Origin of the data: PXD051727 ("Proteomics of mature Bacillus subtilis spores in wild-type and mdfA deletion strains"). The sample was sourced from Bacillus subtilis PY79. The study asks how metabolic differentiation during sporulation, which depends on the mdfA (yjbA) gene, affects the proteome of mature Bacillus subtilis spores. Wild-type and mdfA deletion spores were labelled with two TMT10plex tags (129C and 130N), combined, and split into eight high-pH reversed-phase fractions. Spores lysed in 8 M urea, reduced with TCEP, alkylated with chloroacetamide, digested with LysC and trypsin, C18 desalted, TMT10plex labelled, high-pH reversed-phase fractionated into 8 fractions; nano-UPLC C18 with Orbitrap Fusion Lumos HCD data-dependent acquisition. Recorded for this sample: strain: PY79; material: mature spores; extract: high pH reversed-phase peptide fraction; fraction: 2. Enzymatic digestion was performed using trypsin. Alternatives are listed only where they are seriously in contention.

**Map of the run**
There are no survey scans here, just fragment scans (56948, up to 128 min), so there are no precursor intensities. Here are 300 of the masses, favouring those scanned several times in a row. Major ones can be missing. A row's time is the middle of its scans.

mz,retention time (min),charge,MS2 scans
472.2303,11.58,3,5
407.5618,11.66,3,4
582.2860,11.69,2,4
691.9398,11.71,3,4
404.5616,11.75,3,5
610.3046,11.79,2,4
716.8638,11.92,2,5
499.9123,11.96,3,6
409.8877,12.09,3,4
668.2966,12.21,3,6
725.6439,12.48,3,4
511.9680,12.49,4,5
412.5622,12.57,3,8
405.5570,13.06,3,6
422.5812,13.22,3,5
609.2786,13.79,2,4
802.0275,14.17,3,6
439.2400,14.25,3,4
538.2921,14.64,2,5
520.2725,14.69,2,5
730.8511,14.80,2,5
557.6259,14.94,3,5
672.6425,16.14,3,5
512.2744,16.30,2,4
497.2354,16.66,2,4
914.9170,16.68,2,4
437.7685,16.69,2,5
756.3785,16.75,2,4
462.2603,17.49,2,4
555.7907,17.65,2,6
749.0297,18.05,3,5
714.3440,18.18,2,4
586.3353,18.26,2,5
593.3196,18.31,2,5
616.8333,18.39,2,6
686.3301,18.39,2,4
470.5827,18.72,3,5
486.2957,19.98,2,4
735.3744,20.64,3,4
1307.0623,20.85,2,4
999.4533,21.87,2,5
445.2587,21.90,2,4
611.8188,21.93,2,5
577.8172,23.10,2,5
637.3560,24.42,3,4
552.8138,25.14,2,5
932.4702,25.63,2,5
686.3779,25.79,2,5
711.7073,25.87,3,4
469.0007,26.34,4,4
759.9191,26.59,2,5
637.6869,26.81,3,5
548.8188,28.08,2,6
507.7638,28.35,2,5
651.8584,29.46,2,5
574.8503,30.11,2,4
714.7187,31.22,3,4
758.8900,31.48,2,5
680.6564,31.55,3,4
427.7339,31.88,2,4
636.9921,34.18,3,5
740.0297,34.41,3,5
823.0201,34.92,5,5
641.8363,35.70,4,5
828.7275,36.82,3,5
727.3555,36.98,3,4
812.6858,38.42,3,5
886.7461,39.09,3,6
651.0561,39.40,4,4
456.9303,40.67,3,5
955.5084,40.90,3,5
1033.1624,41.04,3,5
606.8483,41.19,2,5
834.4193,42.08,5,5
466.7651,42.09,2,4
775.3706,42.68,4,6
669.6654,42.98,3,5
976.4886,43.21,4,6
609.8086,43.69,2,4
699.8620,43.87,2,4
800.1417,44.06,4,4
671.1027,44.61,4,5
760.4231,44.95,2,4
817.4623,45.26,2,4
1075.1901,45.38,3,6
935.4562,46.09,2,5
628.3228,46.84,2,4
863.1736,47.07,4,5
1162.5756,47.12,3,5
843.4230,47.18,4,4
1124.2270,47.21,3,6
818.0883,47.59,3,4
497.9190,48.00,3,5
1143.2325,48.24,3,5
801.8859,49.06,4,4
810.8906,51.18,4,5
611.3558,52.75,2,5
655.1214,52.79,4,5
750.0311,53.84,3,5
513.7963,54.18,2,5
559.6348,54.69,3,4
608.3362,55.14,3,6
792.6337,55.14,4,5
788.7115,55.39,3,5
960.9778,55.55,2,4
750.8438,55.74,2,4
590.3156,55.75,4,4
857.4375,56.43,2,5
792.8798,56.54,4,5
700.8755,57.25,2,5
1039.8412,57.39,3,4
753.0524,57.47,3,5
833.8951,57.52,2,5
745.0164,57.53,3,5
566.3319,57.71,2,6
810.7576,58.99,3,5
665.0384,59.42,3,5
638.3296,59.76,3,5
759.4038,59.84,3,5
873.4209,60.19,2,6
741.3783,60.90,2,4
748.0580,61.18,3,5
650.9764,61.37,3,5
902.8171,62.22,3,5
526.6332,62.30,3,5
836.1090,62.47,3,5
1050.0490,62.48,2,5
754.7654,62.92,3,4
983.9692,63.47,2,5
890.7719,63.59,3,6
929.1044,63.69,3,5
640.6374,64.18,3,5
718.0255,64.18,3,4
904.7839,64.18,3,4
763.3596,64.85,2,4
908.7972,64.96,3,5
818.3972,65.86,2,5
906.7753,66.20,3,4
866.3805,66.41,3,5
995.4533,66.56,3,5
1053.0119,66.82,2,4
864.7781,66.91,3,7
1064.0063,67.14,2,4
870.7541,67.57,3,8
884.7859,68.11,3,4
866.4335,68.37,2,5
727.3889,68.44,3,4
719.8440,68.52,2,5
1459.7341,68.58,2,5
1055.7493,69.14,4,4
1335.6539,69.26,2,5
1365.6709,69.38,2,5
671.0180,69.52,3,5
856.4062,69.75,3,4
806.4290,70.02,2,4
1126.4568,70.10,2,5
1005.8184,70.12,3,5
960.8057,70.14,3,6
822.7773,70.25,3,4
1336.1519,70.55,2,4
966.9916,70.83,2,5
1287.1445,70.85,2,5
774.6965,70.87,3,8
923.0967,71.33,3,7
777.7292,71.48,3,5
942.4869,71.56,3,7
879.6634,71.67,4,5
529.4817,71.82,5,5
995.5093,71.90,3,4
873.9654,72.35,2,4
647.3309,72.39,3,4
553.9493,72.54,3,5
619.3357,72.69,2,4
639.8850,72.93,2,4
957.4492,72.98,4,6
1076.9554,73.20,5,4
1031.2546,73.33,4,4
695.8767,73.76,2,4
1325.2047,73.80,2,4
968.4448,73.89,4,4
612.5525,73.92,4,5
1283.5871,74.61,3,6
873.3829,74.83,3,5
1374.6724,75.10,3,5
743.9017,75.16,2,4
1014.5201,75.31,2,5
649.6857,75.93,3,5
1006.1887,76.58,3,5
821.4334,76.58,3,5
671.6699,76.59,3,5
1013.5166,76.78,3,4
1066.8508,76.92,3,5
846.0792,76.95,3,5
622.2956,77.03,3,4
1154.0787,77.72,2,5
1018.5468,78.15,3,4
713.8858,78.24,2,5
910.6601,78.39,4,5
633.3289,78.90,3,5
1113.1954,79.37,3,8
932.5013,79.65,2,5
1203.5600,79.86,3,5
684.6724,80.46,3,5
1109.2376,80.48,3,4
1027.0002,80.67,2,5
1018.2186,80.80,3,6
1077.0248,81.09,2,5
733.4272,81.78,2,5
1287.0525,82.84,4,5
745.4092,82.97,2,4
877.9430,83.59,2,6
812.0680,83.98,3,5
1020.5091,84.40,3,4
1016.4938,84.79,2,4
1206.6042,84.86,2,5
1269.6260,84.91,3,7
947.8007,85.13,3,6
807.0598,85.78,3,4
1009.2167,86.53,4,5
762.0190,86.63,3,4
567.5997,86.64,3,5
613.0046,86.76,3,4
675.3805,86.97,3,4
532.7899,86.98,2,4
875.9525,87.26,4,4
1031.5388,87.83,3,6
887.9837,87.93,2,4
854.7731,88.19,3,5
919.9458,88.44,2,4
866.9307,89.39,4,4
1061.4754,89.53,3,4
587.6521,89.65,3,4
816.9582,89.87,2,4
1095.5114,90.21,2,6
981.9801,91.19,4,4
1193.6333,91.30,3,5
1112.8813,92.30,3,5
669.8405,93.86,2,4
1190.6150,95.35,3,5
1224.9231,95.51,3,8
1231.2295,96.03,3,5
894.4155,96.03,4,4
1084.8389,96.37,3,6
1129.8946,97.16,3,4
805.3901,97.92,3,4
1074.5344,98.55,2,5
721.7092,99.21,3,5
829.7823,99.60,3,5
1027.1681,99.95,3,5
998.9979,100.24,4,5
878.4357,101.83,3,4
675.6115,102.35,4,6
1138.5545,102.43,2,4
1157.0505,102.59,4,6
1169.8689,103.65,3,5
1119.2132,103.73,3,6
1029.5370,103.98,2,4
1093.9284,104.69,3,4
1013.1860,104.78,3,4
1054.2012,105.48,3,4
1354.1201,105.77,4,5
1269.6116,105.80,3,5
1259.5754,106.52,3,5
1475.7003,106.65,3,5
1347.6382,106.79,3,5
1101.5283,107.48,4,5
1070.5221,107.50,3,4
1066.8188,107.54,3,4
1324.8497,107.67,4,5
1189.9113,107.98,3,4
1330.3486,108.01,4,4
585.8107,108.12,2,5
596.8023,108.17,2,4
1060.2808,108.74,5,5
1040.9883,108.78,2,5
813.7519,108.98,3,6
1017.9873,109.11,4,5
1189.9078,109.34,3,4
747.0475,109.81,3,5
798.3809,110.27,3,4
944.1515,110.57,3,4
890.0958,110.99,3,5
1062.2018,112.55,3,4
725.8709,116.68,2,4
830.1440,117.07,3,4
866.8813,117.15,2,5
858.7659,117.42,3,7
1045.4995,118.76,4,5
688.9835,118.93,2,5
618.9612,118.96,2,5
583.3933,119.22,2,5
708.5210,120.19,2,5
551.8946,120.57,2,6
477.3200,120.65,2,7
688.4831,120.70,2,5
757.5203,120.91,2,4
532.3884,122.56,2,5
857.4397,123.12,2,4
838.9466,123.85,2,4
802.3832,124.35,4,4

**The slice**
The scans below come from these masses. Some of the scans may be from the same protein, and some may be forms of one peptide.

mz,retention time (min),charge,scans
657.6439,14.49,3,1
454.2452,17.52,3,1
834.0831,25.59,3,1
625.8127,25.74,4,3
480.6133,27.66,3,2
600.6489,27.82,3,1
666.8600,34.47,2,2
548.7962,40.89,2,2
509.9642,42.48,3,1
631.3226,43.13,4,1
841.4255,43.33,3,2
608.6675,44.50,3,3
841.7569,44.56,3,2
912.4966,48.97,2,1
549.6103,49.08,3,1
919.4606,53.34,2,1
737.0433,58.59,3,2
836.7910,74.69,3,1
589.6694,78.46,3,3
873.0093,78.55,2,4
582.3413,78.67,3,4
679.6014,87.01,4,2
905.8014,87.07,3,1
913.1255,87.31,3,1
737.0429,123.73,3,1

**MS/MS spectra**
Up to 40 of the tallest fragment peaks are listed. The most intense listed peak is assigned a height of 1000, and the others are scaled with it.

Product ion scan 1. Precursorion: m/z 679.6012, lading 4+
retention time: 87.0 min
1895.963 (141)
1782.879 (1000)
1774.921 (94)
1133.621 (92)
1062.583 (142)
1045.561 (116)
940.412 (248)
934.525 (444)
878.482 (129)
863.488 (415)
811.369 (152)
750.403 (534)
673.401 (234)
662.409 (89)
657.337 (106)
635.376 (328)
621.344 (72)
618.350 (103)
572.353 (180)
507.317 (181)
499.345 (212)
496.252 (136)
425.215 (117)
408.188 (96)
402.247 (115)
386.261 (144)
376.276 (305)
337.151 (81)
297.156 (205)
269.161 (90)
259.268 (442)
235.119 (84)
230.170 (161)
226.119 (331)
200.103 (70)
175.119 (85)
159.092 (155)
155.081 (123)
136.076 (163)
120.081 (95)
Best hit: (+229.16)-GVIYSEFIDREEDIM(+15.99)TGIVQR
Assignment confidence: very strong
Identified fragments:
120.081,immonium F
136.076,immonium Y
175.119,y1+
230.170,cleaved tag
386.261,b2+
402.247,y3+
499.345,b3+
572.353,y5+
662.409,b4+
673.401,y6+
878.482,b6+
1782.879,b13+
1895.963,b14+

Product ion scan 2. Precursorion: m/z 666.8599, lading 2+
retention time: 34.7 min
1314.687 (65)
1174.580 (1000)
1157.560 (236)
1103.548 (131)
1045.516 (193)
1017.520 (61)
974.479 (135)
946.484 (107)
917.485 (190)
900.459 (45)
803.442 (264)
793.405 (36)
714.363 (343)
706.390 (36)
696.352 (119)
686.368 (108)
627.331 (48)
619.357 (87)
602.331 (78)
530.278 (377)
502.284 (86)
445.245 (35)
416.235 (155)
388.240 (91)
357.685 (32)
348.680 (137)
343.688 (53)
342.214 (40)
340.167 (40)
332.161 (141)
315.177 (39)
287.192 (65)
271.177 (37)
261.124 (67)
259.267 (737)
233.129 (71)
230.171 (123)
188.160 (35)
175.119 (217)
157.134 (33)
Best hit: (+229.16)-GENPSPYAIR
Assignment confidence: very strong
Identified fragments:
175.119,y1+
230.171,cleaved tag
233.129,PY-CO internal
261.124,PY internal
271.177,y2-NH3+
287.192,b1+
332.161,PYA internal
342.214,y3-NH3+
388.240,a2+
416.235,b2+
445.245,PYAI internal
502.284,a3+
530.278,b3+
602.331,y5-NH3+
619.357,y5+
627.331,b4+
686.368,a5+
696.352,b5-H2O+
706.390,y6+
714.363,b5+
793.405,b6-H2O+
803.442,y7+
900.459,y8-NH3+
917.485,y8+
946.484,a7+
974.479,b7+
1017.520,a8+
1045.516,b8+

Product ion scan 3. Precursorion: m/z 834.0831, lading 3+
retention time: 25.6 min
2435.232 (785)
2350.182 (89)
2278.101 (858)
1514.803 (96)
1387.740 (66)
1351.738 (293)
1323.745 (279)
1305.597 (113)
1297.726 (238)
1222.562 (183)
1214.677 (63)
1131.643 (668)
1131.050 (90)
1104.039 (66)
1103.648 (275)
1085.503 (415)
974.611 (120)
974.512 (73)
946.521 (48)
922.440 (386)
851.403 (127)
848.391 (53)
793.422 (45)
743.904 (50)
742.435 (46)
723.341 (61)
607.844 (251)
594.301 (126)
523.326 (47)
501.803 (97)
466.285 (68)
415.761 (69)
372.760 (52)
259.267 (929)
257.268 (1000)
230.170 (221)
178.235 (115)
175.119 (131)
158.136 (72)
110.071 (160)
Best hit: (+229.16)-GGK(+229.16)ETAEM(+15.99)HYAQEQQYR
Assignment confidence: very strong
Identified fragments:
110.071,immonium H
175.119,y1+
230.170,cleaved tag
415.761,b4++
466.285,b5++
501.803,b6++
594.301,y4+
723.341,y5+
851.403,y6+
922.440,y7+
1085.503,y8+
1103.648,a7+
1131.643,b7+
1214.677,b8-CH4SO+
1222.562,y9+
1305.597,y10-CH4SO+
1351.738,b9-CH4SO+
1514.803,b10-CH4SO+

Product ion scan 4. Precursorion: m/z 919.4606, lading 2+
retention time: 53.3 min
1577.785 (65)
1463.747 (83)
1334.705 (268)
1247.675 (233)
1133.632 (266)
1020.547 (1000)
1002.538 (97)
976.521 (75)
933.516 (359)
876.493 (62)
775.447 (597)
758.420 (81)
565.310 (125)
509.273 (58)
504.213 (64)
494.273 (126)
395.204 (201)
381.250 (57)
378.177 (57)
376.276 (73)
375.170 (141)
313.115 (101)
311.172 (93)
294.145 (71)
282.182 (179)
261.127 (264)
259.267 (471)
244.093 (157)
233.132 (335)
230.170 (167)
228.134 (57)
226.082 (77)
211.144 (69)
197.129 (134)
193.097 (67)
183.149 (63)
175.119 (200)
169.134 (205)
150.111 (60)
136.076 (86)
Best hit: M(+15.99)LNESNISGTPLAVGYR
Assignment confidence: very strong
Identified fragments:
136.076,immonium Y
175.119,y1+
183.149,PL-CO internal
197.129,b2-CH4SO+
211.144,PL internal
226.082,NE-H2O internal
228.134,LN internal
233.132,a2+
244.093,NE internal
261.127,b2+
282.182,PLA internal
311.172,b3-CH4SO+
375.170,b3+
378.177,y3-NH3+
381.250,PLAV internal
395.204,y3+
494.273,y4+
504.213,b4+
565.310,y5+
758.420,y7-NH3+
775.447,y7+
876.493,y8+
933.516,y9+
1002.538,y10-H2O+
1020.547,y10+
1133.632,y11+
1247.675,y12+
1334.705,y13+
1463.747,y14+
1577.785,y15+

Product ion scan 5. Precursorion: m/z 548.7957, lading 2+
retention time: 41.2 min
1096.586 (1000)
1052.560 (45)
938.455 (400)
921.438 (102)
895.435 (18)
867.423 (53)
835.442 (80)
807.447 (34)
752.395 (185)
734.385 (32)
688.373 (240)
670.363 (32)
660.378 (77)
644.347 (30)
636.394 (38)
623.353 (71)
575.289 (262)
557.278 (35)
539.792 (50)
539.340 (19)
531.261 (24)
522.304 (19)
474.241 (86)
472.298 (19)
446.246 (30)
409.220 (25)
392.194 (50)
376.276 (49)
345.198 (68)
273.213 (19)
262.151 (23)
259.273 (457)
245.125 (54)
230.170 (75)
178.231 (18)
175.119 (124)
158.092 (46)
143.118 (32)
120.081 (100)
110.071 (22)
Best hit: (+229.16)-DETIFSR
Assignment confidence: very strong
Identified fragments:
120.081,immonium F
158.092,y1-NH3+
175.119,y1+
230.170,cleaved tag
245.125,y2-NH3+
262.151,y2+
345.198,b1+
392.194,y3-NH3+
409.220,y3+
446.246,a2+
474.241,b2+
522.304,y4+
539.792,prec-H2O++
557.278,b3-H2O+
575.289,b3+
623.353,y5+
660.378,a4+
670.363,b4-H2O+
688.373,b4+
734.385,y6-H2O+
752.395,y6+
807.447,a5+
835.442,b5+
1096.586,prec+

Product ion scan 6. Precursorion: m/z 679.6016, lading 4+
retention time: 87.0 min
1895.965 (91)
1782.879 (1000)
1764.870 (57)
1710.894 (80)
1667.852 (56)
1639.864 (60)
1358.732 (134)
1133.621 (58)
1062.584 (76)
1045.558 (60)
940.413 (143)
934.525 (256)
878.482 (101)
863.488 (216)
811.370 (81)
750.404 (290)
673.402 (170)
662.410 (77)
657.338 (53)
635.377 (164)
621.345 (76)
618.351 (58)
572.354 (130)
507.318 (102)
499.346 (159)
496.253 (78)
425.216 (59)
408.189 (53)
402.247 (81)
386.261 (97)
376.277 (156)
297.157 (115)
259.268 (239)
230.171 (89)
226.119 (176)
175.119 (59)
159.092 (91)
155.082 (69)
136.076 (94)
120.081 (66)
Same precursor as scan 1 and at about the same time. Shared peaks include that scan's b4+, b6+, b13+, b14+, y1+, y3+, y5+ and y6+.
Best hit: (+229.16)-GVIYSEFIDREEDIM(+15.99)TGIVQR
Assignment confidence: very strong
Identified fragments:
120.081,immonium F
136.076,immonium Y
175.119,y1+
230.171,cleaved tag
386.261,b2+
402.247,y3+
499.346,b3+
572.354,y5+
662.410,b4+
673.402,y6+
878.482,b6+
1639.864,a12+
1667.852,b12+
1764.870,b13-H2O+
1782.879,b13+
1895.965,b14+

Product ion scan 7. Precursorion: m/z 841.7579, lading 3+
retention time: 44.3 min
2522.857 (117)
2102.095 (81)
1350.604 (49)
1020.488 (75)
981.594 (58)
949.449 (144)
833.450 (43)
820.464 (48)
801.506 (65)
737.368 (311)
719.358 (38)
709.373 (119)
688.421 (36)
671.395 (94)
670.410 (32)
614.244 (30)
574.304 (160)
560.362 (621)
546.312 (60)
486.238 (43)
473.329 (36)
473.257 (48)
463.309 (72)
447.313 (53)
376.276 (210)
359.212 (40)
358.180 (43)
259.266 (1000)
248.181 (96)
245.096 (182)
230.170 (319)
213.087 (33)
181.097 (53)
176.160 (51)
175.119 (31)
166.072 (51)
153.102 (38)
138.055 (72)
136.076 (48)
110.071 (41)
Best hit: (+229.16)-ENTYPN(+0.98)ASQDQPM(+15.99)LQPSK(+229.16)
Assignment confidence: strong
Identified fragments:
136.076,immonium Y
213.087,PN(+0.98) internal
230.170,cleaved tag
245.096,PM(+15.99) internal
358.180,PM(+15.99)L internal
359.212,b1+
376.276,y1+
463.309,y2+
473.257,b2+
486.238,QPM(+15.99)L internal
546.312,a3+
560.362,y3+
574.304,b3+
614.244,PN(+0.98)ASQD internal
670.410,y4-H2O+
671.395,y4-NH3+
688.421,y4+
709.373,a4+
719.358,b4-H2O+
737.368,b4+
801.506,y5+
949.449,b6+
981.594,y7-CH4SO+
1020.488,b7+
1350.604,b10+

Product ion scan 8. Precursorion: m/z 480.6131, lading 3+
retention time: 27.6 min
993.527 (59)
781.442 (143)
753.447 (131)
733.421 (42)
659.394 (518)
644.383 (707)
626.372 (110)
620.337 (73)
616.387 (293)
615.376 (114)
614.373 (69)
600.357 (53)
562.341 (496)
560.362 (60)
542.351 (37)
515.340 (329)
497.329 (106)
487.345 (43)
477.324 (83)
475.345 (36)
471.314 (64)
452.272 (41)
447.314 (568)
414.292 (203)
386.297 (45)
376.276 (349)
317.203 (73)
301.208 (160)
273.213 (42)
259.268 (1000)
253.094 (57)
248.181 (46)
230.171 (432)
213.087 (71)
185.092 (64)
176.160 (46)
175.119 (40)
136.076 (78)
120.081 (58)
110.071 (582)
Best hit: (+229.16)-ALTEHPDAK(+229.16)
Assignment confidence: very strong
Identified fragments:
110.071,immonium H
185.092,PD-CO internal
213.087,PD internal
230.171,cleaved tag
273.213,a1+
301.208,b1+
376.276,y1+
386.297,a2+
414.292,b2+
447.314,y2+
487.345,a3+
497.329,b3-H2O+
515.340,b3+
562.341,y3+
616.387,a4+
626.372,b4-H2O+
644.383,b4+
659.394,y4+
753.447,a5+
781.442,b5+
993.527,b7+

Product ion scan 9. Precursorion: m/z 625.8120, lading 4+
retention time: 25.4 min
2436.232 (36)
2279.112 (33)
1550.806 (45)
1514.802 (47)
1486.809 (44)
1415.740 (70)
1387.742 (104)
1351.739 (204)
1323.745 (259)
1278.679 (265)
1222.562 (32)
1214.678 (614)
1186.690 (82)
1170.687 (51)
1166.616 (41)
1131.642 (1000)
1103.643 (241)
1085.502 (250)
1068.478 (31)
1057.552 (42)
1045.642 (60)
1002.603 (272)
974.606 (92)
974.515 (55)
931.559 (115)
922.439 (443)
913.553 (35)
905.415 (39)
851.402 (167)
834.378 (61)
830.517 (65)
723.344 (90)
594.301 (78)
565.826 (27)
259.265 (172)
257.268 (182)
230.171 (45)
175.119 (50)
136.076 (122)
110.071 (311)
The same neutral mass as scan 3, at another charge and at about the same time. The peaks in common include that scan's b7+, y1+, y4+, y5+, y6+, y7+, y8+ and y9+.
Best hit: (+229.16)-GGK(+229.16)ETAEM(+15.99)HYAQEQQYR
Assignment confidence: very strong
Identified fragments:
110.071,immonium H
136.076,immonium Y
175.119,y1+
230.171,cleaved tag
594.301,y4+
723.344,y5+
830.517,b4+
834.378,y6-NH3+
851.402,y6+
905.415,y7-NH3+
913.553,b5-H2O+
922.439,y7+
931.559,b5+
974.606,a6+
1002.603,b6+
1068.478,y8-NH3+
1085.502,y8+
1103.643,a7+
1131.642,b7+
1214.678,b8-CH4SO+
1222.562,y9+
1278.679,b8+
1351.739,b9-CH4SO+
1387.742,a9+
1415.740,b9+
1514.802,b10-CH4SO+

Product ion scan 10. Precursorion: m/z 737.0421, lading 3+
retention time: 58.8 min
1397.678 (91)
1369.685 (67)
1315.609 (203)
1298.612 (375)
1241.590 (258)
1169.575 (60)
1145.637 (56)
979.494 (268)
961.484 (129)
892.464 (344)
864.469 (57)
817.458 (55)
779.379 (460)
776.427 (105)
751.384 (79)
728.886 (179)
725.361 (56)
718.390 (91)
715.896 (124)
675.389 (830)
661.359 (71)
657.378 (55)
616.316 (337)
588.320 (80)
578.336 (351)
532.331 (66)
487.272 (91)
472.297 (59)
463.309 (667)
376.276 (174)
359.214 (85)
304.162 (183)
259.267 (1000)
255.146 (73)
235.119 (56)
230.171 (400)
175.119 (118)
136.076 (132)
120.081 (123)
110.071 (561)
Best hit: (+229.16)-EQEYLSFDGVHPN(+0.98)SK(+229.16)
Assignment confidence: very strong
Identified fragments:
110.071,immonium H
120.081,immonium F
136.076,immonium Y
230.171,cleaved tag
235.119,HP internal
359.214,b1+
376.276,y1+
463.309,y2+
487.272,b2+
578.336,y3+
588.320,a3+
616.316,b3+
657.378,y4-H2O+
675.389,y4+
751.384,a4+
779.379,b4+
864.469,a5+
892.464,b5+
961.484,b6-H2O+
979.494,b6+
1241.590,b8+
1298.612,b9+
1369.685,a10+
1397.678,b10+

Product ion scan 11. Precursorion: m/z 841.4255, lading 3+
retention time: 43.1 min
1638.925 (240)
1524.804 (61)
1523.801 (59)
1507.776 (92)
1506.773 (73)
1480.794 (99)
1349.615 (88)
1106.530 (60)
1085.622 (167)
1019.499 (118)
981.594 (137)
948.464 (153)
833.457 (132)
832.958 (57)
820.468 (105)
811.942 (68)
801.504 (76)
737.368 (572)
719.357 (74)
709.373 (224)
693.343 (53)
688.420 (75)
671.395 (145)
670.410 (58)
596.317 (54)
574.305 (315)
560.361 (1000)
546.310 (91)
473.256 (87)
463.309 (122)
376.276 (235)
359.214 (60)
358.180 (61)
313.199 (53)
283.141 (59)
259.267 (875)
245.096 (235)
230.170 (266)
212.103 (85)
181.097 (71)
Compared with scan 7, the neutral mass is about 1.00 Da lighter. The peaks in common include scan 7's b2+, b3+, b4+, y1+, y2+, y3+, y4+ and y5+. Moved by the same mass: that scan's b6+ to 948.464, b7+ to 1019.499, b10+ to 1349.615.
Best hit: (+229.16)-ENTYPNASQDQPM(+15.99)LQPSK(+229.16)
Assignment confidence: very strong
Identified fragments:
212.103,PN internal
230.170,cleaved tag
245.096,PM(+15.99) internal
283.141,PNA internal
358.180,PM(+15.99)L internal
359.214,b1+
376.276,y1+
463.309,y2+
473.256,b2+
546.310,a3+
560.361,y3+
574.305,b3+
670.410,y4-H2O+
671.395,y4-NH3+
688.420,y4+
709.373,a4+
719.357,b4-H2O+
737.368,b4+
801.504,y5+
948.464,b6+
981.594,y7-CH4SO+
1019.499,b7+
1106.530,b8+
1349.615,b10+

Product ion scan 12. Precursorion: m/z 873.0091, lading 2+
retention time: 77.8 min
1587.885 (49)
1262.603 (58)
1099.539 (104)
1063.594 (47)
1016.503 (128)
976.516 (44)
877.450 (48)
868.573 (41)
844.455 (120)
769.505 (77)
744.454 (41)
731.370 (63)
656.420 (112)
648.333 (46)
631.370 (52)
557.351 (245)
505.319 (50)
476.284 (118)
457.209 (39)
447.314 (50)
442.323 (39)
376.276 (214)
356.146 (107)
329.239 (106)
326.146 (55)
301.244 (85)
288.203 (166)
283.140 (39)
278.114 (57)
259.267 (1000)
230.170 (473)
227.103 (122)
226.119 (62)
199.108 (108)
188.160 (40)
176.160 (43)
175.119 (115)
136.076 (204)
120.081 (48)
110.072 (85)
Best hit: (+229.16)-VLDVIVNEEEK(+229.16)
Assignment confidence: very strong
Identified fragments:
230.170,cleaved tag
301.244,a1+
329.239,b1+
376.276,y1+
442.323,b2+
505.319,y2+
557.351,b3+
656.420,b4+
769.505,b5+
868.573,b6+
877.450,y5+
976.516,y6+

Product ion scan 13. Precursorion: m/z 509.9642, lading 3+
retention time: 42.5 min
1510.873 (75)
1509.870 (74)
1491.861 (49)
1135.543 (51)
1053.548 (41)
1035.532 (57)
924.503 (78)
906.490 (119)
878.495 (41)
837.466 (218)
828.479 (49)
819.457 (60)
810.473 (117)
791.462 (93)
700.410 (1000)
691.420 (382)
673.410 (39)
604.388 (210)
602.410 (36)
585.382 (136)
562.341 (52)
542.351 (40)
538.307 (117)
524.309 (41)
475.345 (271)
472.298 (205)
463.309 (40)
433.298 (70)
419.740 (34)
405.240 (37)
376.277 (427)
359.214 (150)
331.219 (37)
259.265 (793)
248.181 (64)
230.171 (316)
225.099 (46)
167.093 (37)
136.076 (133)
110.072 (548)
Best hit: (+229.16)-ELLDHSEVK(+229.16)
Assignment confidence: very strong
Identified fragments:
110.072,immonium H
225.099,HS internal
230.171,cleaved tag
331.219,a1+
359.214,b1+
376.277,y1+
472.298,b2+
475.345,y2+
585.382,b3+
604.388,y3+
673.410,y4-H2O+
691.420,y4+
700.410,b4+
810.473,y5-H2O+
819.457,b5-H2O+
828.479,y5+
837.466,b5+
906.490,b6-H2O+
924.503,b6+
1035.532,b7-H2O+
1053.548,b7+

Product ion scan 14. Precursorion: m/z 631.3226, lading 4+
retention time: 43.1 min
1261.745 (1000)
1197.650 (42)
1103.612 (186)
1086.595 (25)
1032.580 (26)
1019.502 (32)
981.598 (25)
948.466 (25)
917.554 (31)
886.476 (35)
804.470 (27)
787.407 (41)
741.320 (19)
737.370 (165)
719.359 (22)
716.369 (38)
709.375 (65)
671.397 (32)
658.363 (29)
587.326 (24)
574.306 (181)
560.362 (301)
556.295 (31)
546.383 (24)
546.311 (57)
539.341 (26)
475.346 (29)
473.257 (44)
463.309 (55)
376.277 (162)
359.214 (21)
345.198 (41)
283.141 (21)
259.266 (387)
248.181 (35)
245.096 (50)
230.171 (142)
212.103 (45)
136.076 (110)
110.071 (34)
The same neutral mass as scan 11, in a different charge state and at about the same time. Shared peaks include that scan's b2+, b3+, b4+, b6+, b7+, y1+, y2+ and y3+.
Best hit: (+229.16)-ENTYPNASQDQPM(+15.99)LQPSK(+229.16)
Assignment confidence: very strong
Identified fragments:
136.076,immonium Y
230.171,cleaved tag
283.141,PNA internal
359.214,b1+
376.277,y1+
463.309,y2+
473.257,b2+
546.311,a3+
556.295,b3-H2O+
560.362,y3+
574.306,b3+
587.326,y8++
671.397,y4-NH3+
709.375,a4+
719.359,b4-H2O+
737.370,b4+
948.466,b6+
981.598,y7-CH4SO+
1019.502,b7+

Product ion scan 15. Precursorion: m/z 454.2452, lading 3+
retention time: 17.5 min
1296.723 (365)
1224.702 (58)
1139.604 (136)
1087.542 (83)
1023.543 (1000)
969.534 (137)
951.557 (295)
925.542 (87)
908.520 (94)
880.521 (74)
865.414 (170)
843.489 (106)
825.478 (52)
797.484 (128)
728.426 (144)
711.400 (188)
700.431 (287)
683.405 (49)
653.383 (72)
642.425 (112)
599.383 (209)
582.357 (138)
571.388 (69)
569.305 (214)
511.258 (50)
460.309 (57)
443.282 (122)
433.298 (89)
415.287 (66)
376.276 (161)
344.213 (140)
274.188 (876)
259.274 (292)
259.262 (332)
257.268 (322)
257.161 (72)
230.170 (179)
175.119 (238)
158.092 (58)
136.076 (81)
Best hit: (+229.16)-NVREPM(+15.99)DVR
Assignment confidence: very strong
Identified fragments:
158.092,y1-NH3+
175.119,y1+
230.170,cleaved tag
257.161,y2-NH3+
274.188,y2+
344.213,b1+
415.287,a2+
443.282,b2+
569.305,y5-CH4SO+
571.388,a3+
582.357,b3-NH3+
599.383,b3+
700.431,a4+
711.400,b4-NH3+
728.426,b4+
797.484,a5+
825.478,b5+
908.520,b6-CH4SO+
1023.543,b7-CH4SO+
1087.542,b7+

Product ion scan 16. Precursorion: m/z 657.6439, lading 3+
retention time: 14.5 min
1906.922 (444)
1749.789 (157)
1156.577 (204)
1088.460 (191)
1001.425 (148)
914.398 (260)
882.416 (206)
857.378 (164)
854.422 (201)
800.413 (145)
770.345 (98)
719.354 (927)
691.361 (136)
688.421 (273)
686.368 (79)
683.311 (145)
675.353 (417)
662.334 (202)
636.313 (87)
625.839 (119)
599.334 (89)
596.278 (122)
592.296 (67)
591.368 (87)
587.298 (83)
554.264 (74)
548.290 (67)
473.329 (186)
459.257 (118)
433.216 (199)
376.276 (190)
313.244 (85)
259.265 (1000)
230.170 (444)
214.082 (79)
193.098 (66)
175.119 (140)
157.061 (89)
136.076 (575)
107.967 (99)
Best hit: not identified

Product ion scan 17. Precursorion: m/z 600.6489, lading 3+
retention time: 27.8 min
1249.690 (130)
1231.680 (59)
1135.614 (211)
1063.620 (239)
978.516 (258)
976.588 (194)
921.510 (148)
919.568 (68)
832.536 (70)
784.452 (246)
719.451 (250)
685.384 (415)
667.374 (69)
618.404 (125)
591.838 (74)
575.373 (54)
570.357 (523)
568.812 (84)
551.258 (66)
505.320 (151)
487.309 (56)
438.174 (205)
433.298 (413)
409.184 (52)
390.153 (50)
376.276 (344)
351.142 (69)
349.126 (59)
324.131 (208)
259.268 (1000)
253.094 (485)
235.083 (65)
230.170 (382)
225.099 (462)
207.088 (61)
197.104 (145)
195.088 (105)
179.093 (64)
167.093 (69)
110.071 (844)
Best hit: no peptide assigned

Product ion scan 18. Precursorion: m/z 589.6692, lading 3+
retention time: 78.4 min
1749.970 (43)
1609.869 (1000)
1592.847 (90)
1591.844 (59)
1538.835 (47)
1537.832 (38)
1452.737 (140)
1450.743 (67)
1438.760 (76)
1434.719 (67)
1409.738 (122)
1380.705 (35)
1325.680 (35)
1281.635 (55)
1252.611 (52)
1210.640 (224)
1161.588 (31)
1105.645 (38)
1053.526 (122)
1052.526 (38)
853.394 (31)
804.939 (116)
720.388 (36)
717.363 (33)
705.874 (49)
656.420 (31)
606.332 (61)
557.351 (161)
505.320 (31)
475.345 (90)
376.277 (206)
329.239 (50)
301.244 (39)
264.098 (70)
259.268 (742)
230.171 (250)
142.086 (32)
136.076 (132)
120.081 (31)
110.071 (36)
Compared with scan 12, the neutral mass is about 21.98 Da heavier. Shared peaks include scan 12's b1+, b3+, b4+, y1+ and y2+.
Best hit: (+229.16)-VLDVIVNEEEK(+229.16) plus a sodium ion in place of a proton (+21.982 Da), site not determined
Assignment confidence: strong
Identified fragments:
230.171,cleaved tag
301.244,a1+
329.239,b1+
376.277,y1+
505.320,y2+
557.351,b3+
656.420,b4+
1325.680,y9+
1438.760,y10+

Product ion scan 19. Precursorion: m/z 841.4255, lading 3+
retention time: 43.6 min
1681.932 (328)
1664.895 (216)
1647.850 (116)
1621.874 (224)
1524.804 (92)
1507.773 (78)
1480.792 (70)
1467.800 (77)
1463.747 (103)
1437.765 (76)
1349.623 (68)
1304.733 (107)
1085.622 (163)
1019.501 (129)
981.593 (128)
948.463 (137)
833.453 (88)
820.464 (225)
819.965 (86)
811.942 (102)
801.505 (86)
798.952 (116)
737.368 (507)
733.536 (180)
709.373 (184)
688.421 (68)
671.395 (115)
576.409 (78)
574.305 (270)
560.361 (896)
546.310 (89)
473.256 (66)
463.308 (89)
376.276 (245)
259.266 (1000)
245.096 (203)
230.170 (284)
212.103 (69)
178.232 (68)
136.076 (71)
The same precursor as scan 11. The peaks in common include scan 11's b6+, b7+, b10+, y1+, y2+, y3+, y4+ and y5+.
Best hit: (+229.16)-ENTYPNASQDQPM(+15.99)LQPSK(+229.16)
Assignment confidence: very strong
Identified fragments:
136.076,immonium Y
230.170,cleaved tag
376.276,y1+
463.308,y2+
473.256,b2+
546.310,a3+
560.361,y3+
574.305,b3+
671.395,y4-NH3+
688.421,y4+
709.373,a4+
737.368,b4+
801.505,y5+
948.463,b6+
981.593,y7-CH4SO+
1019.501,b7+
1349.623,b10+

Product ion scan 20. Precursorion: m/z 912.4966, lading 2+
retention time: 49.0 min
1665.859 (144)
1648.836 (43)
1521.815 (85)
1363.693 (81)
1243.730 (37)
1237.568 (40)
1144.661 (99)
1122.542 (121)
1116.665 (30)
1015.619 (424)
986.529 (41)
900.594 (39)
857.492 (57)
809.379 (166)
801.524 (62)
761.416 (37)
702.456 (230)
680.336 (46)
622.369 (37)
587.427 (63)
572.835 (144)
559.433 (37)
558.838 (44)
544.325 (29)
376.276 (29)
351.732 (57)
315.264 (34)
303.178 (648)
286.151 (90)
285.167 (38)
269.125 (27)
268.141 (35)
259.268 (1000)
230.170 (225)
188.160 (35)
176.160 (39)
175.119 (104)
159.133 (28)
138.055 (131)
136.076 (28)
Best hit: (+229.16)-K(+229.16)DVVDEVYDQR
Assignment confidence: very strong
Identified fragments:
136.076,immonium Y
175.119,y1+
230.170,cleaved tag
285.167,y2-H2O+
286.151,y2-NH3+
303.178,y2+
559.433,a1+
572.835,b6++
587.427,b1+
622.369,b7++
680.336,y5+
702.456,b2+
761.416,b9++
801.524,b3+
809.379,y6+
900.594,b4+
1015.619,b5+
1116.665,a6+
1122.542,y9+
1144.661,b6+
1237.568,y10+
1243.730,b7+
1521.815,b9+

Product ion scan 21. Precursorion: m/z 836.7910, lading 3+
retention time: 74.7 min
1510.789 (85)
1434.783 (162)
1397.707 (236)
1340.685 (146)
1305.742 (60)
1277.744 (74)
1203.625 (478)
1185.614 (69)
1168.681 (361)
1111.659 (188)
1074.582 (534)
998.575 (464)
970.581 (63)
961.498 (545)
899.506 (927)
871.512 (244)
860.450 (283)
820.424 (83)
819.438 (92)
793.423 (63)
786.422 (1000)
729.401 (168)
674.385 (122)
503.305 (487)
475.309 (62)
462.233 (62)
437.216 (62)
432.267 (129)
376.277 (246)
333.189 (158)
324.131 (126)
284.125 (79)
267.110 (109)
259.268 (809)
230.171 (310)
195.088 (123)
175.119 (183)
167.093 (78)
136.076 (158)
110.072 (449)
Best hit: (+229.16)-TTAPEGLVLGHEITGEVIETGR
Assignment confidence: very strong
Identified fragments:
110.072,immonium H
167.093,GH-CO internal
175.119,y1+
195.088,GH internal
230.171,cleaved tag
267.110,HE internal
284.125,PEG internal
324.131,GHE internal
333.189,y3+
432.267,b2+
437.216,LGHE internal
462.233,y4+
475.309,a3+
503.305,b3+
674.385,y6+
729.401,b5+
786.422,b6+
860.450,y8+
871.512,a7+
899.506,b7+
961.498,y9+
970.581,a8+
998.575,b8+
1074.582,y10+
1111.659,b9+
1168.681,b10+
1185.614,y11-H2O+
1203.625,y11+
1277.744,a11+
1305.742,b11+
1340.685,y12+
1397.707,y13+
1434.783,b12+
1510.789,y14+

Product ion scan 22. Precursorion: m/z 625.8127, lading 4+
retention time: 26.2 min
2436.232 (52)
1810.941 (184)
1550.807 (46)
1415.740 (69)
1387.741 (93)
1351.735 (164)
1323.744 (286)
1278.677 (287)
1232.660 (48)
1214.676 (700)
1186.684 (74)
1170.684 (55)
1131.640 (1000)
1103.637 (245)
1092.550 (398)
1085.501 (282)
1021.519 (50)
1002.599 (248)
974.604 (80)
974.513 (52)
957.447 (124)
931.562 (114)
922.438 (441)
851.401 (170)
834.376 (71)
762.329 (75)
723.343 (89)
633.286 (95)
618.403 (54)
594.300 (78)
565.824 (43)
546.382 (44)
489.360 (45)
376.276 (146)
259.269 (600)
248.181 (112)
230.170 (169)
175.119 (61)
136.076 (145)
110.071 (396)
The same precursor as scan 9. Recurring here: scan 9's b8+, b9+, y1+, y4+, y5+, y6+, y7+ and y8+.
Best hit: (+229.16)-GGK(+229.16)ETAEM(+15.99)HYAQEQQYR
Assignment confidence: very strong
Identified fragments:
110.071,immonium H
136.076,immonium Y
175.119,y1+
230.170,cleaved tag
594.300,y4+
723.343,y5+
834.376,y6-NH3+
851.401,y6+
922.438,y7+
931.562,b5+
974.604,a6+
1002.599,b6+
1085.501,y8+
1131.640,b7+
1214.676,b8-CH4SO+
1278.677,b8+
1351.735,b9-CH4SO+
1387.741,a9+
1415.740,b9+

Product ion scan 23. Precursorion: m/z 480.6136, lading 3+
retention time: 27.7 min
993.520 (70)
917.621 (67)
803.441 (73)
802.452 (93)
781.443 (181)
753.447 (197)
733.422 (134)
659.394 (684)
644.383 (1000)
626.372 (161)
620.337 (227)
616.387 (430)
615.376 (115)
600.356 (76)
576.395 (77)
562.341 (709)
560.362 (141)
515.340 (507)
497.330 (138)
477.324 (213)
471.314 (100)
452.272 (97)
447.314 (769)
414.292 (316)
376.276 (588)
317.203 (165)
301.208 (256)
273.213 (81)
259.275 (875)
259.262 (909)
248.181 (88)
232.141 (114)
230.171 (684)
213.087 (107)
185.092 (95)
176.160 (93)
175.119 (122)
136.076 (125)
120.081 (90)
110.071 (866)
Same precursor as scan 8 and at about the same time. Shared peaks include scan 8's b3+, b4+, b5+, b7+, y1+, y2+, y3+ and y4+.
Best hit: (+229.16)-ALTEHPDAK(+229.16)
Assignment confidence: very strong
Identified fragments:
110.071,immonium H
185.092,PD-CO internal
213.087,PD internal
230.171,cleaved tag
273.213,a1+
301.208,b1+
376.276,y1+
414.292,b2+
447.314,y2+
497.330,b3-H2O+
515.340,b3+
562.341,y3+
616.387,a4+
626.372,b4-H2O+
644.383,b4+
659.394,y4+
753.447,a5+
781.443,b5+
993.520,b7+

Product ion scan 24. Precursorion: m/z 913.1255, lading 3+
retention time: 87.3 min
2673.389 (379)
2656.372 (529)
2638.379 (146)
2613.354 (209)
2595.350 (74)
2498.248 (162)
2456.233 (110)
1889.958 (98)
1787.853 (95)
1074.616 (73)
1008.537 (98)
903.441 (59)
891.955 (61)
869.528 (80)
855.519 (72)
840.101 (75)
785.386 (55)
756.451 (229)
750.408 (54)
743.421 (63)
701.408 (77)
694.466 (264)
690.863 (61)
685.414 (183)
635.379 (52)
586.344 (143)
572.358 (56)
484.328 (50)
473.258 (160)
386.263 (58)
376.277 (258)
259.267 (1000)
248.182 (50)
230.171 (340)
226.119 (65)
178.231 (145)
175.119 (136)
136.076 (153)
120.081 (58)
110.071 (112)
Best hit: (+229.16)-GVIYSEFIDREEDIM(+15.99)TGIVQR + a sodium ion in place of a proton (+21.982 Da) (site open)
Assignment confidence: very weak
Identified fragments:
120.081,immonium F
136.076,immonium Y
175.119,y1+
230.171,cleaved tag
386.263,b2+
572.358,y5+
1787.853,b13-NH3+

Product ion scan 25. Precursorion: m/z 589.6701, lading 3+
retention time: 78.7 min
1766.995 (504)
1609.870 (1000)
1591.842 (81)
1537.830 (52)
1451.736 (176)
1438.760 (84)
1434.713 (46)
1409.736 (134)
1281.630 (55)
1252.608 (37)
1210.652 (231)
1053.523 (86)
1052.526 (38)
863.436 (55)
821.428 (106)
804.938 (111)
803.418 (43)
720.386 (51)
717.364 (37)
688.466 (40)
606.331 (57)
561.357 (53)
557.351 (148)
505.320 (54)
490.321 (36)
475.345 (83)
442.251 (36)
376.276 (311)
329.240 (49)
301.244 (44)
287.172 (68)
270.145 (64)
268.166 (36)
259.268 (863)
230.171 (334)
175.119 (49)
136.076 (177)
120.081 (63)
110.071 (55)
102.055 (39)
Best hit: (+229.16)-VLDVIVNEEEK(+229.16) plus a sodium ion in place of a proton (+21.982 Da), site not determined
Assignment confidence: very weak
Identified fragments:
102.055,immonium E
230.171,cleaved tag
301.244,a1+
329.240,b1+
376.276,y1+
505.320,y2+
557.351,b3+
1210.652,y8+
1438.760,y10+
1766.995,prec+

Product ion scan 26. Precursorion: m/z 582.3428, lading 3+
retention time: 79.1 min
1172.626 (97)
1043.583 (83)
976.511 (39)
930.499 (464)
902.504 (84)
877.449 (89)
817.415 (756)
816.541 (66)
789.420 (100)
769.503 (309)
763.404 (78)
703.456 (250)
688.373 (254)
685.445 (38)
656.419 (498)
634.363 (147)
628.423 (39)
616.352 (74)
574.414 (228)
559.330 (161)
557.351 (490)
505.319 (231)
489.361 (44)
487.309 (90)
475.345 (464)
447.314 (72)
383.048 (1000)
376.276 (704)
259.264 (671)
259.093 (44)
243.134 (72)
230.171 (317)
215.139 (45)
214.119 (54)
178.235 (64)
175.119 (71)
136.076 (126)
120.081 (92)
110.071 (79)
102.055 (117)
The same neutral mass as scan 12, at another charge. The peaks in common include scan 12's b3+, b4+, b5+, y1+, y2+, y5+ and y6+.
Best hit: (+229.16)-VLDVIVNEEEK(+229.16)
Assignment confidence: very strong
Identified fragments:
102.055,immonium E
230.171,cleaved tag
376.276,y1+
487.309,y2-H2O+
505.319,y2+
557.351,b3+
616.352,y3-H2O+
628.423,a4+
634.363,y3+
656.419,b4+
763.404,y4+
769.503,b5+
877.449,y5+
976.511,y6+

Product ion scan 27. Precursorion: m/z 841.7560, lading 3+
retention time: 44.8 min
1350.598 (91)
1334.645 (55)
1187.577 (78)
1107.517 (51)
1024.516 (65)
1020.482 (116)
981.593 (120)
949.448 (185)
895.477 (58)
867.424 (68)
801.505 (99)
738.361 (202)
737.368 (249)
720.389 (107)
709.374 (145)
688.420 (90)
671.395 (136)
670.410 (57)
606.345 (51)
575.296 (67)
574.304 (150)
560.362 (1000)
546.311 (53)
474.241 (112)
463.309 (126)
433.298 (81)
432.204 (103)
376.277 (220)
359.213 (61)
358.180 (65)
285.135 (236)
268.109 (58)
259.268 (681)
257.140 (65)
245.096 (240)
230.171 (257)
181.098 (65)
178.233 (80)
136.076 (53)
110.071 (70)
The same precursor as scan 7. Recurring here: that scan's b6+, b7+, b10+, y1+, y2+, y3+, y4+ and y5+.
Best hit: (+229.16)-ENTYPN(+0.98)ASQDQPM(+15.99)LQPSK(+229.16)
Assignment confidence: weak
Close rivals: (+229.16)-EN(+0.98)TYPNASQDQPM(+15.99)LQPSK(+229.16), very weak
Identified fragments, taking the likeliest candidate:
136.076,immonium Y
230.171,cleaved tag
245.096,PM(+15.99) internal
358.180,PM(+15.99)L internal
359.213,b1+
376.277,y1+
463.309,y2+
546.311,a3+
560.362,y3+
574.304,b3+
670.410,y4-H2O+
671.395,y4-NH3+
688.420,y4+
709.374,a4+
737.368,b4+
801.505,y5+
949.448,b6+
981.593,y7-CH4SO+
1020.482,b7+
1107.517,b8+
1350.598,b10+

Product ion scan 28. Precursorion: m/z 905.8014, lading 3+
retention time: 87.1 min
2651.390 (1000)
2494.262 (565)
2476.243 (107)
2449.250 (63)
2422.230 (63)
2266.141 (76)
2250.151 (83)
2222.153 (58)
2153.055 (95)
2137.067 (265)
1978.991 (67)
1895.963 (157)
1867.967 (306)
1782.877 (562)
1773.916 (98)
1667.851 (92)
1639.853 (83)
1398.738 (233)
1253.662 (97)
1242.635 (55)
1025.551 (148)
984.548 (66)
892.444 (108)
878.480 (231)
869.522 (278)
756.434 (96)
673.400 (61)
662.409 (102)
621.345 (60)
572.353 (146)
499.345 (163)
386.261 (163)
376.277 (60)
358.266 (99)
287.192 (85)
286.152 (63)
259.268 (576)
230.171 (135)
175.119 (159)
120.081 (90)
The same neutral mass as scan 6, in a different charge state and at about the same time. Recurring here: that scan's b4+, b6+, b12+, b13+, b14+, y1+, y5+ and y6+.
Best hit: (+229.16)-GVIYSEFIDREEDIM(+15.99)TGIVQR
Assignment confidence: very strong
Identified fragments:
120.081,immonium F
175.119,y1+
230.171,cleaved tag
286.152,y2-NH3+
287.192,b1+
358.266,a2+
386.261,b2+
499.345,b3+
572.353,y5+
662.409,b4+
673.400,y6+
756.434,y7-CH4SO+
869.522,y8-CH4SO+
878.480,b6+
984.548,y9-CH4SO+
1025.551,b7+
1242.635,y11-CH4SO+
1253.662,b9+
1398.738,y12-CH4SO+
1639.853,a12+
1667.851,b12+
1773.916,y15-CH4SO+
1782.877,b13+
1867.967,a14+
1895.963,b14+
1978.991,b15-CH4SO+
2137.067,b17-CH4SO+
2153.055,y18-CH4SO+
2250.151,b18-CH4SO+
2266.141,y19-CH4SO+

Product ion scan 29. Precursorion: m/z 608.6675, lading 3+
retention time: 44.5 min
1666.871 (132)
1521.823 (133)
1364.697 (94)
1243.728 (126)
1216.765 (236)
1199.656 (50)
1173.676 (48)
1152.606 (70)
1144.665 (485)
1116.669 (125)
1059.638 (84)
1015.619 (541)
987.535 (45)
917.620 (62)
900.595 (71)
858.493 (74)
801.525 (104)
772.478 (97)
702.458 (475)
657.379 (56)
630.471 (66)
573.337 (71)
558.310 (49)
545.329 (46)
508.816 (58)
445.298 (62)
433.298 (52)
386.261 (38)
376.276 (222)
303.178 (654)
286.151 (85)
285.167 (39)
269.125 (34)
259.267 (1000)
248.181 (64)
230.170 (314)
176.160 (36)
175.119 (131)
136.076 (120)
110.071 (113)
Same neutral mass as scan 20, in a different charge state, but 4 min earlier. The peaks in common include that scan's b3+, b4+, b5+, b6+, b7+, b9+, y1+ and y2+.
Best hit: (+229.16)-K(+229.16)DVVDEVYDQR
Assignment confidence: very strong
Identified fragments:
136.076,immonium Y
175.119,y1+
230.170,cleaved tag
285.167,y2-H2O+
286.151,y2-NH3+
303.178,y2+
702.458,b2+
801.525,b3+
900.595,b4+
1015.619,b5+
1116.669,a6+
1144.665,b6+
1243.728,b7+
1521.823,b9+

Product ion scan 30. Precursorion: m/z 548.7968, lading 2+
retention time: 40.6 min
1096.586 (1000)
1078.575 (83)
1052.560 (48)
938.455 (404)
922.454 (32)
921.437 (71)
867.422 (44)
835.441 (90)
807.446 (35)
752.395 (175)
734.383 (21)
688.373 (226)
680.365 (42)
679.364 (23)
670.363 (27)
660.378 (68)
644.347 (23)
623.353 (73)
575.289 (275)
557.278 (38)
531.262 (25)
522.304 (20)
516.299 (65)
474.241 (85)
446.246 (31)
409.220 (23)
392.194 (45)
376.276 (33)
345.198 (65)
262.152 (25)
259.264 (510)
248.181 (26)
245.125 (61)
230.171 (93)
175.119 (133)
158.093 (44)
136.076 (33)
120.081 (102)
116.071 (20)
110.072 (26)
The same precursor as scan 5. Recurring here: scan 5's b4+, b5+, y1+, y2+, y3+, y4+, y5+ and y6+.
Best hit: (+229.16)-DETIFSR
Assignment confidence: very strong
Identified fragments:
120.081,immonium F
158.093,y1-NH3+
175.119,y1+
230.171,cleaved tag
245.125,y2-NH3+
262.152,y2+
345.198,b1+
392.194,y3-NH3+
409.220,y3+
446.246,a2+
474.241,b2+
522.304,y4+
557.278,b3-H2O+
575.289,b3+
623.353,y5+
660.378,a4+
670.363,b4-H2O+
688.373,b4+
734.383,y6-H2O+
752.395,y6+
807.446,a5+
835.441,b5+
1096.586,prec+

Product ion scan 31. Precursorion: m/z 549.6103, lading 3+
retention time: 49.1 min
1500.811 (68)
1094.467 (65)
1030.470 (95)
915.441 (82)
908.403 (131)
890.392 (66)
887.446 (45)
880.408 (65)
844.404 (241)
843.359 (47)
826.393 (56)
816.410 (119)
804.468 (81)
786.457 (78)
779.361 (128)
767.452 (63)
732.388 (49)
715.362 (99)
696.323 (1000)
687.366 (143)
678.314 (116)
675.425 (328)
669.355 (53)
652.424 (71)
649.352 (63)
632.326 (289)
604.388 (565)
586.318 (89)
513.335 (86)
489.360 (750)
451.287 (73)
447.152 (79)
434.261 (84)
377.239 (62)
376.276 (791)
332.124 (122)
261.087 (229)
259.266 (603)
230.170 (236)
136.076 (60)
Best hit: (+229.16)-FGDM(+15.99)M(+15.99)EADLK(+229.16)
Assignment confidence: very strong
Identified fragments:
230.170,cleaved tag
376.276,y1+
377.239,b1+
434.261,b2+
489.360,y2+
604.388,y3+
632.326,b4-CH4SO+
675.425,y4+
678.314,b4-H2O+
696.323,b4+
779.361,b5-CH4SO+
786.457,y5-H2O+
804.468,y5+
843.359,b5+
908.403,b6-CH4SO+
1094.467,b8-CH4SO+

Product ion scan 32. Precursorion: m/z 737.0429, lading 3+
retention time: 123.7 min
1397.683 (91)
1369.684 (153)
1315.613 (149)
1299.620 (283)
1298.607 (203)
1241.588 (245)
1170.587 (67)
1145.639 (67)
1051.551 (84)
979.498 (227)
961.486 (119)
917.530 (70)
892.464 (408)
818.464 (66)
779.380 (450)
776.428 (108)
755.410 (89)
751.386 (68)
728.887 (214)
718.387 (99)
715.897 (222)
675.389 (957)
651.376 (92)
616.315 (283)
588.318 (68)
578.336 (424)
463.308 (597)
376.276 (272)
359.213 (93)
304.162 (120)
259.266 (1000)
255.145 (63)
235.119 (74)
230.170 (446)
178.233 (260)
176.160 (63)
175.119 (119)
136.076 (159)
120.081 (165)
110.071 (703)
The same precursor as scan 10, but 65 min later. Recurring here: scan 10's b6+, b8+, b9+, b10+, y1+, y2+, y3+ and y4+.
Best hit: (+229.16)-EQEYLSFDGVHPN(+0.98)SK(+229.16)
Assignment confidence: very strong
Identified fragments:
110.071,immonium H
120.081,immonium F
136.076,immonium Y
230.170,cleaved tag
235.119,HP internal
359.213,b1+
376.276,y1+
463.308,y2+
578.336,y3+
588.318,a3+
616.315,b3+
675.389,y4+
751.386,a4+
779.380,b4+
892.464,b5+
961.486,b6-H2O+
979.498,b6+
1241.588,b8+
1298.607,b9+
1299.620,b9+ isotope
1369.684,a10+
1397.683,b10+

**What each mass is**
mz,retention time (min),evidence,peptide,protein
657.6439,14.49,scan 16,unlabelled,-
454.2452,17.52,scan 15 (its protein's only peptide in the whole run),(+229.16)-NVREPM(+15.99)DVR,ycgF (rests on one peptide)
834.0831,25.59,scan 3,(+229.16)-GGK(+229.16)ETAEM(+15.99)HYAQEQQYR,yfkD
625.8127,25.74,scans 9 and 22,(+229.16)-GGK(+229.16)ETAEM(+15.99)HYAQEQQYR,yfkD
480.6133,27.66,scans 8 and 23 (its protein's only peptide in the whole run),(+229.16)-ALTEHPDAK(+229.16),speA (rests on one peptide)
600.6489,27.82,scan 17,unlabelled,-
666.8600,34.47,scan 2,(+229.16)-GENPSPYAIR,lipC
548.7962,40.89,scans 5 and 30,(+229.16)-DETIFSR,lipC
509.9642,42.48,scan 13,(+229.16)-ELLDHSEVK(+229.16),yfkD
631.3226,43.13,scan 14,(+229.16)-ENTYPNASQDQPM(+15.99)LQPSK(+229.16),yfkD
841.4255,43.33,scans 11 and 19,(+229.16)-ENTYPNASQDQPM(+15.99)LQPSK(+229.16),yfkD
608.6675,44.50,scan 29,(+229.16)-K(+229.16)DVVDEVYDQR,nusA
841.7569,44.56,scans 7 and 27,(+229.16)-ENTYPN(+0.98)ASQDQPM(+15.99)LQPSK(+229.16),yfkD
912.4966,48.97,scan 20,(+229.16)-K(+229.16)DVVDEVYDQR,nusA
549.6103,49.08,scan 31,(+229.16)-FGDM(+15.99)M(+15.99)EADLK(+229.16),lipC
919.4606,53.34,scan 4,M(+15.99)LNESNISGTPLAVGYR,yfkD
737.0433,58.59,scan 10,(+229.16)-EQEYLSFDGVHPN(+0.98)SK(+229.16),lipC
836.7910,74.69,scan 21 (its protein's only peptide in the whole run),(+229.16)-TTAPEGLVLGHEITGEVIETGR,yycR (rests on one peptide)
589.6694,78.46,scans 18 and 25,"(+229.16)-VLDVIVNEEEK(+229.16), carrying a sodium ion in place of a proton (+21.982 Da) at an undetermined site",nusA
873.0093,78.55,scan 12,(+229.16)-VLDVIVNEEEK(+229.16),nusA
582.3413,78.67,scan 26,(+229.16)-VLDVIVNEEEK(+229.16),nusA
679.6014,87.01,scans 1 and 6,(+229.16)-GVIYSEFIDREEDIM(+15.99)TGIVQR,nusA
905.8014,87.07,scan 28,(+229.16)-GVIYSEFIDREEDIM(+15.99)TGIVQR,nusA
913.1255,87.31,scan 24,(+229.16)-GVIYSEFIDREEDIM(+15.99)TGIVQR with a sodium ion in place of a proton (+21.982 Da); the site is not settled (only a guess),"nusA, if the peptide is right"
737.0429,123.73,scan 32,(+229.16)-EQEYLSFDGVHPN(+0.98)SK(+229.16),lipC

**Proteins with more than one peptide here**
- Scans 1, 6, 12, 18, 20, 26, 28 and 29: 3 peptides of Transcription termination/antitermination protein NusA (nusA, P32727). These scans cover residues 62-72, 124-144 and 292-302 of its 371 residues. Scans 24 and 25 may belong here too.
- Scans 2, 5, 10, 30, 31 and 32: 4 peptides of Spore germination lipase LipC (lipC, P42969). These scans cover residues 29-38, 96-102, 123-132 and 179-193 of its 213 residues.
- Scans 3, 4, 7, 9, 11, 13, 14, 19, 22 and 27: 4 peptides of Uncharacterized protein YfkD (yfkD, O34579). These scans cover residues 42-59, 63-71, 80-96 and 131-147 of its 264 residues.